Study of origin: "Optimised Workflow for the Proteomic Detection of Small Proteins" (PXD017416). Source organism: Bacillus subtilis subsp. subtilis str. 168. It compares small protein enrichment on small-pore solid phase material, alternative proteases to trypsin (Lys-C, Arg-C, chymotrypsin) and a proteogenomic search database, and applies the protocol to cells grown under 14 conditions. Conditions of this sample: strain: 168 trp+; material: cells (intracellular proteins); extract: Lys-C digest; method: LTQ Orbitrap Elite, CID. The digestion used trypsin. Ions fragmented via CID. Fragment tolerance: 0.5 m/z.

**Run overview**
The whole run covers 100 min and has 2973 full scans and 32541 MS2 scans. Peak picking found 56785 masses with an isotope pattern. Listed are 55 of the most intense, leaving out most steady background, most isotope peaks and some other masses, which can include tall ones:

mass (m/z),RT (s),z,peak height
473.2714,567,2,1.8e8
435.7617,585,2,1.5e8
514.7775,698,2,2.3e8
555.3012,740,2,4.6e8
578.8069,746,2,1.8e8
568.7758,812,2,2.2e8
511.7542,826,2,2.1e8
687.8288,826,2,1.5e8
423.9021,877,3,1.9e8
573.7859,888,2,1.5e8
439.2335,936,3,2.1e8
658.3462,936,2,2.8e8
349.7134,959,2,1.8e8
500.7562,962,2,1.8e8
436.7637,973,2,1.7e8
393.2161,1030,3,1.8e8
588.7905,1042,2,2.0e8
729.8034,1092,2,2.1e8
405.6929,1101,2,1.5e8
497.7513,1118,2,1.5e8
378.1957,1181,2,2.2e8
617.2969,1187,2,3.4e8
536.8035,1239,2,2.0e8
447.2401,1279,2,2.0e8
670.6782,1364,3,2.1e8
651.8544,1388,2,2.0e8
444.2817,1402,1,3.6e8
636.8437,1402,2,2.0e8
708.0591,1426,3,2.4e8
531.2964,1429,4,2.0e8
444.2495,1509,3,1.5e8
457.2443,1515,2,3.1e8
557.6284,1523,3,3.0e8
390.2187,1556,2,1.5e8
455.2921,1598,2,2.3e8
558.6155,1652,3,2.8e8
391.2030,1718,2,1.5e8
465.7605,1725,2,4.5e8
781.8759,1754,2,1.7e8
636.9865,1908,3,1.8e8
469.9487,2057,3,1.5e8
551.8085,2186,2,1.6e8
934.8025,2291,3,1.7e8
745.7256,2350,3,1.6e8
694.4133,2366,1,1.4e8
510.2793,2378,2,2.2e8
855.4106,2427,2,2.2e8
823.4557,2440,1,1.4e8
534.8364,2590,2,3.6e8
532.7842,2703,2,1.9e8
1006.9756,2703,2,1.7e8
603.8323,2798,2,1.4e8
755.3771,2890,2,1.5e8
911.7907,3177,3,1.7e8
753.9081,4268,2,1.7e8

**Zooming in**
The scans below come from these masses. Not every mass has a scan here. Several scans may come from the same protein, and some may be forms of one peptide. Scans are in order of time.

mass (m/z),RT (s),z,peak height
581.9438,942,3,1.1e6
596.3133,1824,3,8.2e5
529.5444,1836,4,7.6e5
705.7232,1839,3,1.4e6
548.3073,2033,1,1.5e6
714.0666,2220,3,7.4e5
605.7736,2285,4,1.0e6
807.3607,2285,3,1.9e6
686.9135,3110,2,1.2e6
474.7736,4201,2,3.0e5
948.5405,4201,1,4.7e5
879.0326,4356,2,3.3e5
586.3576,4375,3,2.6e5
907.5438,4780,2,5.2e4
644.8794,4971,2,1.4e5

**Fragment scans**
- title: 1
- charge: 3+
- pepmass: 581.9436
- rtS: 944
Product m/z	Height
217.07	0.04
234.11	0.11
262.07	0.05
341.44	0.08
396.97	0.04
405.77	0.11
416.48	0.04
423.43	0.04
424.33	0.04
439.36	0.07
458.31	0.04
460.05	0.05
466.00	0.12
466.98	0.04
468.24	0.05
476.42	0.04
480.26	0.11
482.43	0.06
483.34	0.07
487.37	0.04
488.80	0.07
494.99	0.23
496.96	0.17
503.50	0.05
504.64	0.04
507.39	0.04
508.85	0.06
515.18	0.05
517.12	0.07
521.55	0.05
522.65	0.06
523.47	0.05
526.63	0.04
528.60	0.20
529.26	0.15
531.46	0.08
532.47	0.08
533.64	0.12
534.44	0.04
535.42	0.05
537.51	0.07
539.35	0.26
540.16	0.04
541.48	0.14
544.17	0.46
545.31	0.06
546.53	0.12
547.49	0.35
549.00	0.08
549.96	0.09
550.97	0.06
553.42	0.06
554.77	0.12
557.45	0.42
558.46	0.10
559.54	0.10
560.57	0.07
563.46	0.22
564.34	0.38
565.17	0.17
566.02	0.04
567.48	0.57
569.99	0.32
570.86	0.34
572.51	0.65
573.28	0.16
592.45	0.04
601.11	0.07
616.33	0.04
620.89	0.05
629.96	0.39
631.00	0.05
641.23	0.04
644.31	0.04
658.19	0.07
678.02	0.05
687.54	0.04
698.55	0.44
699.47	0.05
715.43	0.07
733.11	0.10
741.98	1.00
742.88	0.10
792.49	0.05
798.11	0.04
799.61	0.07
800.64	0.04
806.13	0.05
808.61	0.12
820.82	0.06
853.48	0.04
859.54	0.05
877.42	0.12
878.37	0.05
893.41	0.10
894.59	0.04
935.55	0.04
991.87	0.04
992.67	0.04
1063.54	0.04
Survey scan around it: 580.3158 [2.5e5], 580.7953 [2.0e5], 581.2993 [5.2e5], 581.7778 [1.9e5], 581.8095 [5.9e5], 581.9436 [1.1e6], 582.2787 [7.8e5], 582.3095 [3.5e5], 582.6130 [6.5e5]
Ion assignments: 487.37 y4 | 405.77 y7^2+ +EHG | 629.96 y11^2+ | 698.55 y12^2+ +H | 466.00 y12^3+ | 741.98 y13^2+ +S | 494.99 y13^3+ | 262.07 b2 +NF | 658.19 b6 | 1063.54 b9 +FEE | 533.64 b14^3+ | 234.11 a2
Peptide call: NFSHGDFEEHGARIK
ID confidence: confident, 99%
From: Pyruvate kinase (pyk, P80885)

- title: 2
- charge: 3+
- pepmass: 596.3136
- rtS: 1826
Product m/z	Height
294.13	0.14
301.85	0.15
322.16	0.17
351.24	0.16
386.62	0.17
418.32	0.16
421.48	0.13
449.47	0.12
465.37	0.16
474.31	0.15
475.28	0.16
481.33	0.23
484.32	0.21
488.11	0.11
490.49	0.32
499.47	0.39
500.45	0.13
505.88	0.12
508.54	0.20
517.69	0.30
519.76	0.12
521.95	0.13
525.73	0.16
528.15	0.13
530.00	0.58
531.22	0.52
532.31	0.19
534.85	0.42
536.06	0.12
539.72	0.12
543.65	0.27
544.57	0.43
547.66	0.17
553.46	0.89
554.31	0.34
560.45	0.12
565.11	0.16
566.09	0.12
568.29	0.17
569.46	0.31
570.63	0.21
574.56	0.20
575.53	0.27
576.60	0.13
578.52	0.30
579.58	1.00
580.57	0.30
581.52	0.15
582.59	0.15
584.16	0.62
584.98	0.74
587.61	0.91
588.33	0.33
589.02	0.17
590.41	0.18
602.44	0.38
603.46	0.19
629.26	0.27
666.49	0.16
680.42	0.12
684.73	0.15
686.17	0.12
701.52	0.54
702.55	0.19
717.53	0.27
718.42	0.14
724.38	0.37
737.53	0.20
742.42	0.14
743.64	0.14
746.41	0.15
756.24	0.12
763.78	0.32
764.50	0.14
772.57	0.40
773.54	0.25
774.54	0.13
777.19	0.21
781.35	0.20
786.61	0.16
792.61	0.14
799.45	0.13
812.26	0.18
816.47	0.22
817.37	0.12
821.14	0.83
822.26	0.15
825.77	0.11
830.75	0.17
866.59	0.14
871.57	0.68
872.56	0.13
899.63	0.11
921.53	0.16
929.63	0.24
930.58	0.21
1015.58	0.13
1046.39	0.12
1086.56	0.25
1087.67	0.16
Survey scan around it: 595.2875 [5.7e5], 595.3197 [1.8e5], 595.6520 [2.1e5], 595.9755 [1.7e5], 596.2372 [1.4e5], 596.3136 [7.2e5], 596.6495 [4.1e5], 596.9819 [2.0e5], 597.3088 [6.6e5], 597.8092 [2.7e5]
Ion assignments: 418.32 y3 +RDK | 602.44 y5 +AL | 701.52 y6 +V | 772.57 y7 +A | 553.46 y15^3+ | 742.42 b6 | 799.45 b7 +G | 1015.58 b9 +SQ(+0.98) | 508.54 b9^2+ | 1086.56 b10 +A | 763.78 b14^2+ | 821.14 b15^2+ +D | 629.26 b5 or b12^2+ | 603.46 y5 isotope | 702.55 y6 isotope | 773.54 y7 isotope | 1087.67 b10 isotope
Peptide call: ELRDDLGSQ(+0.98)AVALRDK
ID confidence: probable, 95%
From: Uncharacterized protein YtxH (ytxH, P40780)

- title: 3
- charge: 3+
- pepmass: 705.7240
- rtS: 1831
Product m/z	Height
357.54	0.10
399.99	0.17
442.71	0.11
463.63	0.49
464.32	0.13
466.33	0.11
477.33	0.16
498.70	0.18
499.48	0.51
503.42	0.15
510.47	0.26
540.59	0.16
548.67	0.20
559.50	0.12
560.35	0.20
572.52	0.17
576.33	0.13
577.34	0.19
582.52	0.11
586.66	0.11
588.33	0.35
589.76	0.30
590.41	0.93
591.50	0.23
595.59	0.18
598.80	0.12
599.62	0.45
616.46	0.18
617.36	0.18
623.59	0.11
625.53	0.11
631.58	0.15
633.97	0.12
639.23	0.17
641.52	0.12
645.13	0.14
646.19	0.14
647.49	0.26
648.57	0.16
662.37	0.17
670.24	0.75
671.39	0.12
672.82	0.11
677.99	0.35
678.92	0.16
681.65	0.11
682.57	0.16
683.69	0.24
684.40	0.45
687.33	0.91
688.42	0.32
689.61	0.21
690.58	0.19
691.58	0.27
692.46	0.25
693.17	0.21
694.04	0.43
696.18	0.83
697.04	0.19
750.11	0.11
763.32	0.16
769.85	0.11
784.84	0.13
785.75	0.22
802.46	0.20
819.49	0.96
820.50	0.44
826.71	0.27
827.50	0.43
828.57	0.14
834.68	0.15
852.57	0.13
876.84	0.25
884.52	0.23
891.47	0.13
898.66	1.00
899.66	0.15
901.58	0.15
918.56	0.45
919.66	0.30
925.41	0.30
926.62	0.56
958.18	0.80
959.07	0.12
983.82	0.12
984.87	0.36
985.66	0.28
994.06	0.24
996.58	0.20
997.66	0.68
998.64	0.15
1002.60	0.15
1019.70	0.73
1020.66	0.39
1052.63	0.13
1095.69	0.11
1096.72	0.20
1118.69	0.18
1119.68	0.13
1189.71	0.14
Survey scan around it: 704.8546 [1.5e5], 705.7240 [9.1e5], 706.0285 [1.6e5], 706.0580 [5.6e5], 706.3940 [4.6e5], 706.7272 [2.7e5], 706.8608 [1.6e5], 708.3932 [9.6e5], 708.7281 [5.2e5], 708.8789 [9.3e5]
Ion assignments: 503.42 y4 | 590.41 y5 +S | 819.49 y7 +ND | 918.56 y8 +V | 1019.70 y9 +T | 510.47 y9^2+ | 1118.69 y10 +V | 1189.71 y11 +A | 595.59 y11^2+ | 645.13 y12^2+ +V | 750.11 y14^2+ +PI | 785.75 y15^2+ +A | 898.66 y17^2+ +PQ(+0.98) | 827.50 b7 | 926.62 b8 +V | 997.66 b9 +A | 499.48 b9^2+ | 1096.72 b10 +V | 802.46 y7-17 | 901.58 y8-17 | 599.62 b11^2+ or y17^3+ | 591.50 y5 isotope | 820.50 y7 isotope | 828.57 b7 isotope | 919.66 y8 isotope | 998.64 b9 isotope | 1020.66 y9 isotope | 1119.68 y10 isotope
Peptide call: YRPQ(+0.98)APIVAVTVNDSISRK
ID confidence: probable, 90%
From: Pyruvate kinase (pyk, P80885)

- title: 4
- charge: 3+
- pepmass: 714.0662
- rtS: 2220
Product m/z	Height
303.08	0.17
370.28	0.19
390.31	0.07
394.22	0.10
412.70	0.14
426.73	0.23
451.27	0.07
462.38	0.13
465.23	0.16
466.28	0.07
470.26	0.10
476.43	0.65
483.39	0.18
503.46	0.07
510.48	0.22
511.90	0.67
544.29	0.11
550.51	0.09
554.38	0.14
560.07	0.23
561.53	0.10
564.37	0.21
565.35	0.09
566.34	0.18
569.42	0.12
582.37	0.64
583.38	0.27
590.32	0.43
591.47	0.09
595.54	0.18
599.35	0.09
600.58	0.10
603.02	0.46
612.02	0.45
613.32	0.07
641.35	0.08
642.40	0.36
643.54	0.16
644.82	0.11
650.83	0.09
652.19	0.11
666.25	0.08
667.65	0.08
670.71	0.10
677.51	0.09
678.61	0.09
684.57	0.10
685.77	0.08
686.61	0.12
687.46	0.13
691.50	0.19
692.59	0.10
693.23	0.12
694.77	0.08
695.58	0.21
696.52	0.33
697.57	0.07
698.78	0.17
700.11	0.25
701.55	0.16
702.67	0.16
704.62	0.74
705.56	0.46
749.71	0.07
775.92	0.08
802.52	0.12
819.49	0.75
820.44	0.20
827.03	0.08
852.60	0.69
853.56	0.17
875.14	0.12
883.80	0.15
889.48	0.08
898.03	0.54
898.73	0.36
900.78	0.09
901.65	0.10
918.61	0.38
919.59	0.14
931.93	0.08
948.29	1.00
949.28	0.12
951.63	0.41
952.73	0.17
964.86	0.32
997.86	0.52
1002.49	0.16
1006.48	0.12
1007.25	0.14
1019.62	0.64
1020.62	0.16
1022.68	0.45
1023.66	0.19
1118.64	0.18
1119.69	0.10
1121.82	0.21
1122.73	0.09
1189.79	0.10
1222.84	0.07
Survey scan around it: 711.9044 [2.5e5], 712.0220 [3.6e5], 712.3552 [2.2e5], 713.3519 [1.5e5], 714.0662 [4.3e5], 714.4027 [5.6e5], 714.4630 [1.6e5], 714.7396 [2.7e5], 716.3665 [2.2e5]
Relative to scan 3, this peptide measures about 25.03 Da heavier. Shared peaks include scan 3's y5, y7, y8, y9, y9^2+, y10, y11 and y11^2+. Moved by the same mass, divided by the ion's charge: scan 3's b7 to 852.60, b8 to 951.63, b9 to 1022.68, b9^2+ to 511.90, b10 to 1121.82.
Ion assignments: 390.31 y3 +SRK | 503.46 y4 +I | 590.32 y5 +S | 819.49 y7 +ND | 918.61 y8 +V | 1019.62 y9 +T | 510.48 y9^2+ | 1118.64 y10 +V | 560.07 y10^2+ | 1189.79 y11 +A | 595.54 y11^2+ | 701.55 y13^2+ +IV | 898.03 y17^2+ | 642.40 b5 | 370.28 b6^2+ +P | 852.60 b7 +I | 951.63 b8 +V | 476.43 b8^2+ | 1022.68 b9 +A | 511.90 b9^2+ | 1121.82 b10 +V | 561.53 b10^2+ | 1222.84 b11 +T | 612.02 b11^2+ | 775.92 b14^2+ +VND | 997.86 b18^2+ | 687.46 y6-18 | 802.52 y7-17 | 554.38 b4-17 | 603.02 b11-18^2+ | 591.47 y5 isotope | 643.54 b5 isotope | 820.44 y7 isotope | 853.56 b7 isotope | 952.73 b8 isotope | 1020.62 y9 isotope | 1023.66 b9 isotope | 1119.69 y10 isotope | 1122.73 b10 isotope
Peptide call: (+26.02)-YRPQAPIVAVTVNDSISRK
ID confidence: probable, 85%
From: Pyruvate kinase (pyk, P80885)

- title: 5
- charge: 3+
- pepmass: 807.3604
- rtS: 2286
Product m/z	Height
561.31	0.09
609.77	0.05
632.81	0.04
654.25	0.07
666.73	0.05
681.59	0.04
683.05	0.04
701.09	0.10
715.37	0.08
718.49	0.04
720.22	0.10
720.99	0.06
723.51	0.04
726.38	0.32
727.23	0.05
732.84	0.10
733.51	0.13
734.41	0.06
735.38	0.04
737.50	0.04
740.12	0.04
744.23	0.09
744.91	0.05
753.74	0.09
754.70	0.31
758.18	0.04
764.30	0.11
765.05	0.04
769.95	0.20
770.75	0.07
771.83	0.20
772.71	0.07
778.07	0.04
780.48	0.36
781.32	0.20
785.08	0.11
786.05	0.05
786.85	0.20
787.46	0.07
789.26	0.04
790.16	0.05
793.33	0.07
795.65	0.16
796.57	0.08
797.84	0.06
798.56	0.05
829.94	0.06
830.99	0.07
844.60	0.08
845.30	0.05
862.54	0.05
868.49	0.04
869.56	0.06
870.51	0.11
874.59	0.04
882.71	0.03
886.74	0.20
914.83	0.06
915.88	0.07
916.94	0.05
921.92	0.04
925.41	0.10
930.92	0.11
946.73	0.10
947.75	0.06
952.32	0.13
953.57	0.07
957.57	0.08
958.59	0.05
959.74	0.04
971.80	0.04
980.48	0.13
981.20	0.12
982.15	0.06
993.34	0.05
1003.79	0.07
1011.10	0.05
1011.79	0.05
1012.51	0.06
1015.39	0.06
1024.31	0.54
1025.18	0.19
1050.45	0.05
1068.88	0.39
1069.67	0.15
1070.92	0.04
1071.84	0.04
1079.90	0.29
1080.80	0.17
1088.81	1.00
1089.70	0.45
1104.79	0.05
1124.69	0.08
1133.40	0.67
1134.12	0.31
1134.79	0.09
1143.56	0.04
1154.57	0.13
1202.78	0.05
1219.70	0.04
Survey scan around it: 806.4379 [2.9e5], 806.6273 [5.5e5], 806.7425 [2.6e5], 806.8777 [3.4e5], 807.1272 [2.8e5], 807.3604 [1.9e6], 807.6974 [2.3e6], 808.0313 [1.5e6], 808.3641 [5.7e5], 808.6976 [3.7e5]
Ion assignments: 561.31 y4 | 733.51 y6 +GD | 870.51 y7 +H | 957.57 y8 +S | 886.74 y15^2+ | 952.32 y16^2+ +M | 980.48 y17^2+ +G | 1024.31 y18^2+ +S | 1088.81 y19^2+ +E | 726.38 y19^3+ | 769.95 y20^3+ +M | 862.54 b8 | 1202.78 b11 +ARL | 732.84 b13^2+ +NF | 930.92 b17^2+ | 1068.88 b19^2+ +FE | 1133.40 b20^2+ +E | 734.41 y6 isotope | 958.59 y8 isotope
Peptide call: LMESGMNVARLNFSHGDFEEH
ID confidence: confident, 99%
From: Pyruvate kinase (pyk, P80885)

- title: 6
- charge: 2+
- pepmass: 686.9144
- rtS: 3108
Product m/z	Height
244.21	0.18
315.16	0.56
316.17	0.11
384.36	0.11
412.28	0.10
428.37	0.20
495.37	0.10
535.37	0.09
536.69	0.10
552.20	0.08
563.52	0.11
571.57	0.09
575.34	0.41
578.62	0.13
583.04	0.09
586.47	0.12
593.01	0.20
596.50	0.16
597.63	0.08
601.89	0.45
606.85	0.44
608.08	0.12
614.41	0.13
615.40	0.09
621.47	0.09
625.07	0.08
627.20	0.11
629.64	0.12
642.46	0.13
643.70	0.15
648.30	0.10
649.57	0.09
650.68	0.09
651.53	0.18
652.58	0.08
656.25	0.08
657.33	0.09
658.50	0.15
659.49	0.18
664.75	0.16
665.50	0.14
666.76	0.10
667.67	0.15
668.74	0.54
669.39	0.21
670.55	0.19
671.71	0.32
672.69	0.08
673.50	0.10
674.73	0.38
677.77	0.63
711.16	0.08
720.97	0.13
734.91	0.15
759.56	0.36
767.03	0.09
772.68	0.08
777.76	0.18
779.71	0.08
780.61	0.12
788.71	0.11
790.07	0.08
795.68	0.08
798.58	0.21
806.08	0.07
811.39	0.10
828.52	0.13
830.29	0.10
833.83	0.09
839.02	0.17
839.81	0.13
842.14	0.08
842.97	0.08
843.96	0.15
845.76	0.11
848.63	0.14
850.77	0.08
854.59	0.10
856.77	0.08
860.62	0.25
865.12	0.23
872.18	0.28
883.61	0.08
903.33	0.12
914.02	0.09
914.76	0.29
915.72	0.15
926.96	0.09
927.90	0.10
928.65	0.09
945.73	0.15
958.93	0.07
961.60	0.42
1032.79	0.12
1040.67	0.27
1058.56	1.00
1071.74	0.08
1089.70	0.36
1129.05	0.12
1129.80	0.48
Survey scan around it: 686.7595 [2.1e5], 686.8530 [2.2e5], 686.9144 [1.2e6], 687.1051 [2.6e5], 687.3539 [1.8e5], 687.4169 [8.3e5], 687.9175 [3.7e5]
Ion assignments: 244.21 y2 +PK | 315.16 y3 +A | 428.37 y4 +L | 575.34 y5 +F | 759.56 y7 +AL | 860.62 y8 +T | 961.60 y9 +T | 1032.79 y10 +A | 1089.70 y11 +G | 601.89 y12^2+ +I | 658.50 y13^2+ +I | 412.28 b5 | 614.41 b7 +TT | 798.58 b9 +AL | 1058.56 b11 +FL | 1129.80 b12 +A | 495.37 b6-18 | 1040.67 b11-18 | 384.36 a5 | 677.77 p-18^2+
Peptide call: GIIGATTALFLAPK
ID confidence: confident, 99%
From: Uncharacterized protein YtxH (ytxH, P40780)

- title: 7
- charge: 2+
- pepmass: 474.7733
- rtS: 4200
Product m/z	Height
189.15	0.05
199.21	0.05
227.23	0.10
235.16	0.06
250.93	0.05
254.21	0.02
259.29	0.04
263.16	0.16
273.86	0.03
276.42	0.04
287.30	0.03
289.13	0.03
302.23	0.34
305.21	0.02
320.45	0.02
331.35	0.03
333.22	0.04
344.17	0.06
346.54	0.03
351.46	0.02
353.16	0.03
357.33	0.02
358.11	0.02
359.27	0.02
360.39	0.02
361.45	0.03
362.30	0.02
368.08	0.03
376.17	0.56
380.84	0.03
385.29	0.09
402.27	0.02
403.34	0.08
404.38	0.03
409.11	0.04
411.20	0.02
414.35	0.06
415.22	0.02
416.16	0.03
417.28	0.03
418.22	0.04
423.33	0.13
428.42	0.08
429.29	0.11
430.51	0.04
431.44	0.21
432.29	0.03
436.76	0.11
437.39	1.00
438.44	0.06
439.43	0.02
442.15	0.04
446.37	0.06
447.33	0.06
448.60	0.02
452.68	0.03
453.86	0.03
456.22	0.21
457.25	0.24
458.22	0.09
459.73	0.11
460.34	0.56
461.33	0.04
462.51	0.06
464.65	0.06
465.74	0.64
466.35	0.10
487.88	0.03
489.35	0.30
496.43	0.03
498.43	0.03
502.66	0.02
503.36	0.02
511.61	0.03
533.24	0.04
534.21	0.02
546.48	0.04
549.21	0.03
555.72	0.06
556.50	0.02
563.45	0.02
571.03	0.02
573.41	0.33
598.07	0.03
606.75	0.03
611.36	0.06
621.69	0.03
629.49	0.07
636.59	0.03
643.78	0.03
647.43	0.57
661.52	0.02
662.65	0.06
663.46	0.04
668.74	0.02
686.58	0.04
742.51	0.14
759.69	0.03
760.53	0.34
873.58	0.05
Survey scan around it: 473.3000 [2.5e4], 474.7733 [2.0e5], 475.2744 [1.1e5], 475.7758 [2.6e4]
Ion assignments: 189.15 y2 +IG | 302.23 y3 +L | 403.34 y4 +T | 460.34 y5 +G | 573.41 y6 +I | 686.58 y7 +L | 263.16 b2 +DF | 376.17 b3 +L | 489.35 b4 +I | 647.43 b6 +GT | 760.53 b7 +L | 873.58 b8 +I | 385.29 y4-18 | 742.51 b7-18 | 235.16 a2 | 465.74 p-18^2+
Peptide call: DFLIGTLIG
ID confidence: confident, 99%
From: Uncharacterized protein YtxH (ytxH, P40780)

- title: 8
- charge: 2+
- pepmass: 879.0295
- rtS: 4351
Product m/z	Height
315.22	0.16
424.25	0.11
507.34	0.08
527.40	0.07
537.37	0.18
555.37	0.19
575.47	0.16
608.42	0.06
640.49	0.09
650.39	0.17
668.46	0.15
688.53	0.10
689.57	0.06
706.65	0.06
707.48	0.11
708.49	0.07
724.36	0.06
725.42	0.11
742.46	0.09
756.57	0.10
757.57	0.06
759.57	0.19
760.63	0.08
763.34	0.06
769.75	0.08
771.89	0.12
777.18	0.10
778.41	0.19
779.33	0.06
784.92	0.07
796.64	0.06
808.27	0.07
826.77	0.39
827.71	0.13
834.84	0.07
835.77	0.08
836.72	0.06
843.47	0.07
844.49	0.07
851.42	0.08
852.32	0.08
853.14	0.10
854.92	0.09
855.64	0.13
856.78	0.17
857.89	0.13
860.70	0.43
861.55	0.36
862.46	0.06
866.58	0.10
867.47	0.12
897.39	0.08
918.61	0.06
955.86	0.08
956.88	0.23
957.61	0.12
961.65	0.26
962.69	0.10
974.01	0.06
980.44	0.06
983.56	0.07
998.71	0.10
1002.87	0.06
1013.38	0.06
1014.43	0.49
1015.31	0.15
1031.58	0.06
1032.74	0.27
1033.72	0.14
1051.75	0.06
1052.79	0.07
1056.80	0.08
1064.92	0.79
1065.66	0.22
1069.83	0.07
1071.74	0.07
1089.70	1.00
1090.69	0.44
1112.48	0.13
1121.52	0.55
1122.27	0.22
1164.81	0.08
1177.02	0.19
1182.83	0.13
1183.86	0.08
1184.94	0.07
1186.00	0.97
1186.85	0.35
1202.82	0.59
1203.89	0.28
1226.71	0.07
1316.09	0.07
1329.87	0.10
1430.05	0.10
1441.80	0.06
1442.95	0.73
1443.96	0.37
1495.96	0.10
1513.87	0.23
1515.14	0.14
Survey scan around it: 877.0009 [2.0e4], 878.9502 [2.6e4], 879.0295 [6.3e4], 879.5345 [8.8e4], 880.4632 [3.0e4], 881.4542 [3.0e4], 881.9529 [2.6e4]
Compared with scan 6, this peptide measures about 384.23 Da heavier. The peaks in common include scan 6's y3, y5, y7, y8, y9, y10 and y11. Shifted by that mass: that scan's b5 to 796.64 (b9 here), b7 to 998.71 (b11 here), b9 to 1182.83 (b13 here), b11 to 1442.95 (b15 here), b12 to 1513.87 (b16 here).
Ion assignments: 315.22 y3 +APK | 575.47 y5 +FL | 688.53 y6 +L | 759.57 y7 +A | 860.70 y8 +T | 961.65 y9 +T | 1032.74 y10 +A | 1089.70 y11 +G | 1202.82 y12 +I | 1430.05 y15 +GGI | 555.37 b6 | 668.46 b7 +I | 725.42 b8 +G | 796.64 b9 +A | 998.71 b11 +TT | 1069.83 b12 +A | 1182.83 b13 +L | 1329.87 b14 +F | 1442.95 b15 +L | 1513.87 b16 +A | 1071.74 y11-18 | 424.25 b5-18 | 537.37 b6-18 | 707.48 b8-18 | 1051.75 b12-18 | 1164.81 b13-18 | 1495.96 b16-18 | 527.40 a6 | 640.49 a7 | 760.63 y7 isotope | 962.69 y9 isotope | 1033.72 y10 isotope | 1090.69 y11 isotope | 1183.86 b13 isotope | 1203.89 y12 isotope | 1443.96 b15 isotope
Peptide call: TLIGGIIGATTALFLAPK
ID confidence: confident, 99%
From: Uncharacterized protein YtxH (ytxH, P40780)

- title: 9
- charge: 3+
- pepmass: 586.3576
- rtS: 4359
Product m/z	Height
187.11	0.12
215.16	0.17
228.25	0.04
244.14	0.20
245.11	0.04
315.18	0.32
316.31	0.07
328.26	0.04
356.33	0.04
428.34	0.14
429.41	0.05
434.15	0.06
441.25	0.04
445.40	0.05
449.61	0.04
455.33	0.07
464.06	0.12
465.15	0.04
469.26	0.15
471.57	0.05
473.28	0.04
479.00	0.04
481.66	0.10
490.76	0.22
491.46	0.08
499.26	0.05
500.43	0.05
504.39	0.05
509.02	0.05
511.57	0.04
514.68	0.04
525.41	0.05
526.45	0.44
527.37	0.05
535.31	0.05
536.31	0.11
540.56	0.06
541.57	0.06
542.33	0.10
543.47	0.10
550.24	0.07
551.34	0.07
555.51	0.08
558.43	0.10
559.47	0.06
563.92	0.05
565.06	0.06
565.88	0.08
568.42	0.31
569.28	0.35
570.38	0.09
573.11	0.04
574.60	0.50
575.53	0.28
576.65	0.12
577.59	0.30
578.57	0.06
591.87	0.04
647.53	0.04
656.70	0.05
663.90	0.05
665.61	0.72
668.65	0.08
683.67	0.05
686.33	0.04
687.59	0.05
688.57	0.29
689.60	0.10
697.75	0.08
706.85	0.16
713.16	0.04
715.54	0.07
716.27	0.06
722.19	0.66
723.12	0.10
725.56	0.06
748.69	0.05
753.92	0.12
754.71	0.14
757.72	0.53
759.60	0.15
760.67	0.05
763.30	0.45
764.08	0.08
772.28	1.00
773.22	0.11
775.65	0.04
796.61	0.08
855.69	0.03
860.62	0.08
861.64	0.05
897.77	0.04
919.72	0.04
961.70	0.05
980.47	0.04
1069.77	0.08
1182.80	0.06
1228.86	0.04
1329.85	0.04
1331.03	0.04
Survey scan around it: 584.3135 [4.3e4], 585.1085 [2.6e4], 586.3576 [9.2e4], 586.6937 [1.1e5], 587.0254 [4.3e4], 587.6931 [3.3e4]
Same neutral mass as scan 8, in a different charge state and at about the same time. Shared peaks include that scan's b12, b13, b14, y3, y6, y7, y8 and y9.
Ion assignments: 244.14 y2 +PK | 315.18 y3 +A | 428.34 y4 +L | 688.57 y6 +LF | 759.60 y7 +A | 860.62 y8 +T | 961.70 y9 +T | 481.66 y9^2+ | 715.54 y15^2+ | 772.28 y16^2+ +I | 215.16 b2 +TL | 328.26 b3 +I | 555.51 b6 +GGI | 668.65 b7 +I | 725.56 b8 +G | 796.61 b9 +A | 897.77 b10 +T | 1069.77 b12 +TA | 1182.80 b13 +L | 1329.85 b14 +F | 665.61 b14^2+ | 722.19 b15^2+ +L | 757.72 b16^2+ +A | 558.43 y5-17 | 490.76 b11-18^2+ | 526.45 b12-18^2+ | 187.11 a2 | 429.41 y4 isotope | 689.60 y6 isotope | 760.67 y7 isotope | 861.64 y8 isotope
Peptide call: TLIGGIIGATTALFLAPK
ID confidence: confident, 99%
From: Uncharacterized protein YtxH (ytxH, P40780)

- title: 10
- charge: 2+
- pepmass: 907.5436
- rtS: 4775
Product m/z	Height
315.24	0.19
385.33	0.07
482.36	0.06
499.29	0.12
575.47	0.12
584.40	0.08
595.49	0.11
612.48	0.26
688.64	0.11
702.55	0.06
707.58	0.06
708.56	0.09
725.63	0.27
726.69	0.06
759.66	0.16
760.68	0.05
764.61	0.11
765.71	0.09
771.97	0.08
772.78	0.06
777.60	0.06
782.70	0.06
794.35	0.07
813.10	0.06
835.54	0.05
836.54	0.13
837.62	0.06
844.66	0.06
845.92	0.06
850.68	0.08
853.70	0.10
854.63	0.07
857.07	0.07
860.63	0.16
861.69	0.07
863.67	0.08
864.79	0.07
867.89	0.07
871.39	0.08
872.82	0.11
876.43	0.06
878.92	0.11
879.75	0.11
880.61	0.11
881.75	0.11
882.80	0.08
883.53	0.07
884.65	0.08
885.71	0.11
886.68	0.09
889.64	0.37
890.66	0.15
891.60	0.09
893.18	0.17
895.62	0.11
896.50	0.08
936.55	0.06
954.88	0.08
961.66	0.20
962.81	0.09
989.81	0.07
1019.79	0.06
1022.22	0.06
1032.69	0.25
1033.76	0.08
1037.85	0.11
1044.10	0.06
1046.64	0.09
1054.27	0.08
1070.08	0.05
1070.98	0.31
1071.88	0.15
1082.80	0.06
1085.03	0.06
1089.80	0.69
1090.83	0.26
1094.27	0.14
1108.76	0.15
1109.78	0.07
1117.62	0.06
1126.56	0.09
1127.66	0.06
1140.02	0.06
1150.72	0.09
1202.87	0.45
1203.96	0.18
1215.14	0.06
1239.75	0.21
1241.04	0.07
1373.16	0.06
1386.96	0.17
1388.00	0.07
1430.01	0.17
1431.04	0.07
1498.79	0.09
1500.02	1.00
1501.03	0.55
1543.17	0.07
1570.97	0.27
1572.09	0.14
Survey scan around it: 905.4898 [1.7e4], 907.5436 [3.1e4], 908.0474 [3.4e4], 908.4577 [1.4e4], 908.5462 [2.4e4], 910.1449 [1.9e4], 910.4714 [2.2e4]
Relative to scan 9, the neutral mass is about 57.02 Da heavier. Recurring here: scan 9's y3, y6, y7, y8 and y9. Moved by the same mass: scan 9's b3 to 385.33 (b4 here), b6 to 612.48 (b7 here), b7 to 725.63 (b8 here), b8 to 782.70 (b9 here), b9 to 853.70 (b10 here).
Ion assignments: 315.24 y3 +APK | 575.47 y5 +FL | 688.64 y6 +L | 759.66 y7 +A | 860.63 y8 +T | 961.66 y9 +T | 1032.69 y10 +A | 1089.80 y11 +G | 1202.87 y12 +I | 1430.01 y15 +GGI | 385.33 b4 | 499.29 b6 +GG | 612.48 b7 +I | 725.63 b8 +I | 782.70 b9 +G | 853.70 b10 +A | 1126.56 b13 +TTA | 1239.75 b14 +L | 1386.96 b15 +F | 1500.02 b16 +L | 1570.97 b17 +A | 707.58 b8-18 | 764.61 b9-18 | 835.54 b10-18 | 936.55 b11-18 | 1037.85 b12-18 | 1108.76 b13-18 | 584.40 a7 | 726.69 b8 isotope | 760.68 y7 isotope | 854.63 b10 isotope | 861.69 y8 isotope | 962.81 y9 isotope | 1033.76 y10 isotope | 1090.83 y11 isotope | 1109.78 b13-18 isotope | 1127.66 b13 isotope | 1203.96 y12 isotope | 1388.00 b15 isotope | 1431.04 y15 isotope | 1501.03 b16 isotope | 1572.09 b17 isotope
Peptide call: GTLIGGIIGATTALFLAPK
ID confidence: confident, 99%
From: Uncharacterized protein YtxH (ytxH, P40780)

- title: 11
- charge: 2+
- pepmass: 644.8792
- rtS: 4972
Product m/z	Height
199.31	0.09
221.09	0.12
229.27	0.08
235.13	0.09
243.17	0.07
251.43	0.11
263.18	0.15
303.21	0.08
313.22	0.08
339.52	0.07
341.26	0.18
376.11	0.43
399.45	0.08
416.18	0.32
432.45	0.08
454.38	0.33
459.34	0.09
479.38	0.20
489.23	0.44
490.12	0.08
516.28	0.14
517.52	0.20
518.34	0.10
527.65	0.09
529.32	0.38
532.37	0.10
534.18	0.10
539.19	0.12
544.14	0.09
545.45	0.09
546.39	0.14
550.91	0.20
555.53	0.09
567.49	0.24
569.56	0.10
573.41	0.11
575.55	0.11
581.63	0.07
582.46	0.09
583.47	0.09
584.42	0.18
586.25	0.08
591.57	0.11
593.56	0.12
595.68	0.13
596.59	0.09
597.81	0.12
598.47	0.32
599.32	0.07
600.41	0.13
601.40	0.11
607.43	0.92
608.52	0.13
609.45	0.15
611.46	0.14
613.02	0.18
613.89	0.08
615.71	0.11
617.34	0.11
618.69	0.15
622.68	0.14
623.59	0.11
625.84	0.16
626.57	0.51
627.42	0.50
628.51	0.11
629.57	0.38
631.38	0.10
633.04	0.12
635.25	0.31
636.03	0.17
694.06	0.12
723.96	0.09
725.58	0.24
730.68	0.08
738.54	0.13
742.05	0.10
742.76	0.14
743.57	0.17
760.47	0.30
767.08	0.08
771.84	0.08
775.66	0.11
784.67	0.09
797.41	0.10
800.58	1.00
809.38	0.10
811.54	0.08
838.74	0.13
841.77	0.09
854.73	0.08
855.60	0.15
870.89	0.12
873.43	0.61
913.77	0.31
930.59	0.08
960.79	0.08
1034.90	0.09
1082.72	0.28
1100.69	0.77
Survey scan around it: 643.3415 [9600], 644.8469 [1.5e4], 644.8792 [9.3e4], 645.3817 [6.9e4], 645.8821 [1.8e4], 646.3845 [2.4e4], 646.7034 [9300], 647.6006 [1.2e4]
Against scan 7, this peptide measures about 340.21 Da heavier. The peaks in common include scan 7's b2, b3, b4, b7 and b8. Moved by the same mass: that scan's y2 to 529.32 (y6 here), y4 to 743.57 (y8 here), y5 to 800.58 (y9 here), y6 to 913.77 (y10 here).
Ion assignments: 416.18 y5 | 529.32 y6 +I | 743.57 y8 +TL | 800.58 y9 +G | 913.77 y10 +I | 263.18 b2 +DF | 376.11 b3 +L | 489.23 b4 +I | 546.39 b5 +G | 760.47 b7 +TL | 873.43 b8 +I | 930.59 b9 +G | 1100.69 b11 +GI | 341.26 y4-18 | 235.13 a2 | 490.12 b4 isotope
Peptide call: DFLIGTLIGGIIG
ID confidence: confident, 99%
From: Uncharacterized protein YtxH (ytxH, P40780)

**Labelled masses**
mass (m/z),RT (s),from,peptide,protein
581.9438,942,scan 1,NFSHGDFEEHGARIK,pyk
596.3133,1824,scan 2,ELRDDLGSQ(+0.98)AVALRDK,ytxH
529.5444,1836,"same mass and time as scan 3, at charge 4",YRPQ(+0.98)APIVAVTVNDSISRK,pyk
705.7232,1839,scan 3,YRPQ(+0.98)APIVAVTVNDSISRK,pyk
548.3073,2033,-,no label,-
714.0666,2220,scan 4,(+26.02)-YRPQAPIVAVTVNDSISRK,pyk
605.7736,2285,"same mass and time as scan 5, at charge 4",LMESGMNVARLNFSHGDFEEH,pyk
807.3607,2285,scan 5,LMESGMNVARLNFSHGDFEEH,pyk
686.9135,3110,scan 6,GIIGATTALFLAPK,ytxH
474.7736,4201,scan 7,DFLIGTLIG,ytxH
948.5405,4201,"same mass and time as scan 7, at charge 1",DFLIGTLIG,ytxH
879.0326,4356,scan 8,TLIGGIIGATTALFLAPK,ytxH
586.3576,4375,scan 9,TLIGGIIGATTALFLAPK,ytxH
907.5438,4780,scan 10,GTLIGGIIGATTALFLAPK,ytxH
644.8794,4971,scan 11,DFLIGTLIGGIIG,ytxH

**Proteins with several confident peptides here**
- Scans 1, 3, 4 and 5: 3 peptides of Pyruvate kinase (pyk, P80885). These scans cover residues 23-48 and 392-410 of its 585 residues.
- Scans 2, 6, 7, 8, 9, 10 and 11: 6 peptides of Uncharacterized protein YtxH (ytxH, P40780). These scans cover residues 10-32 and 36-51 of its 151 residues.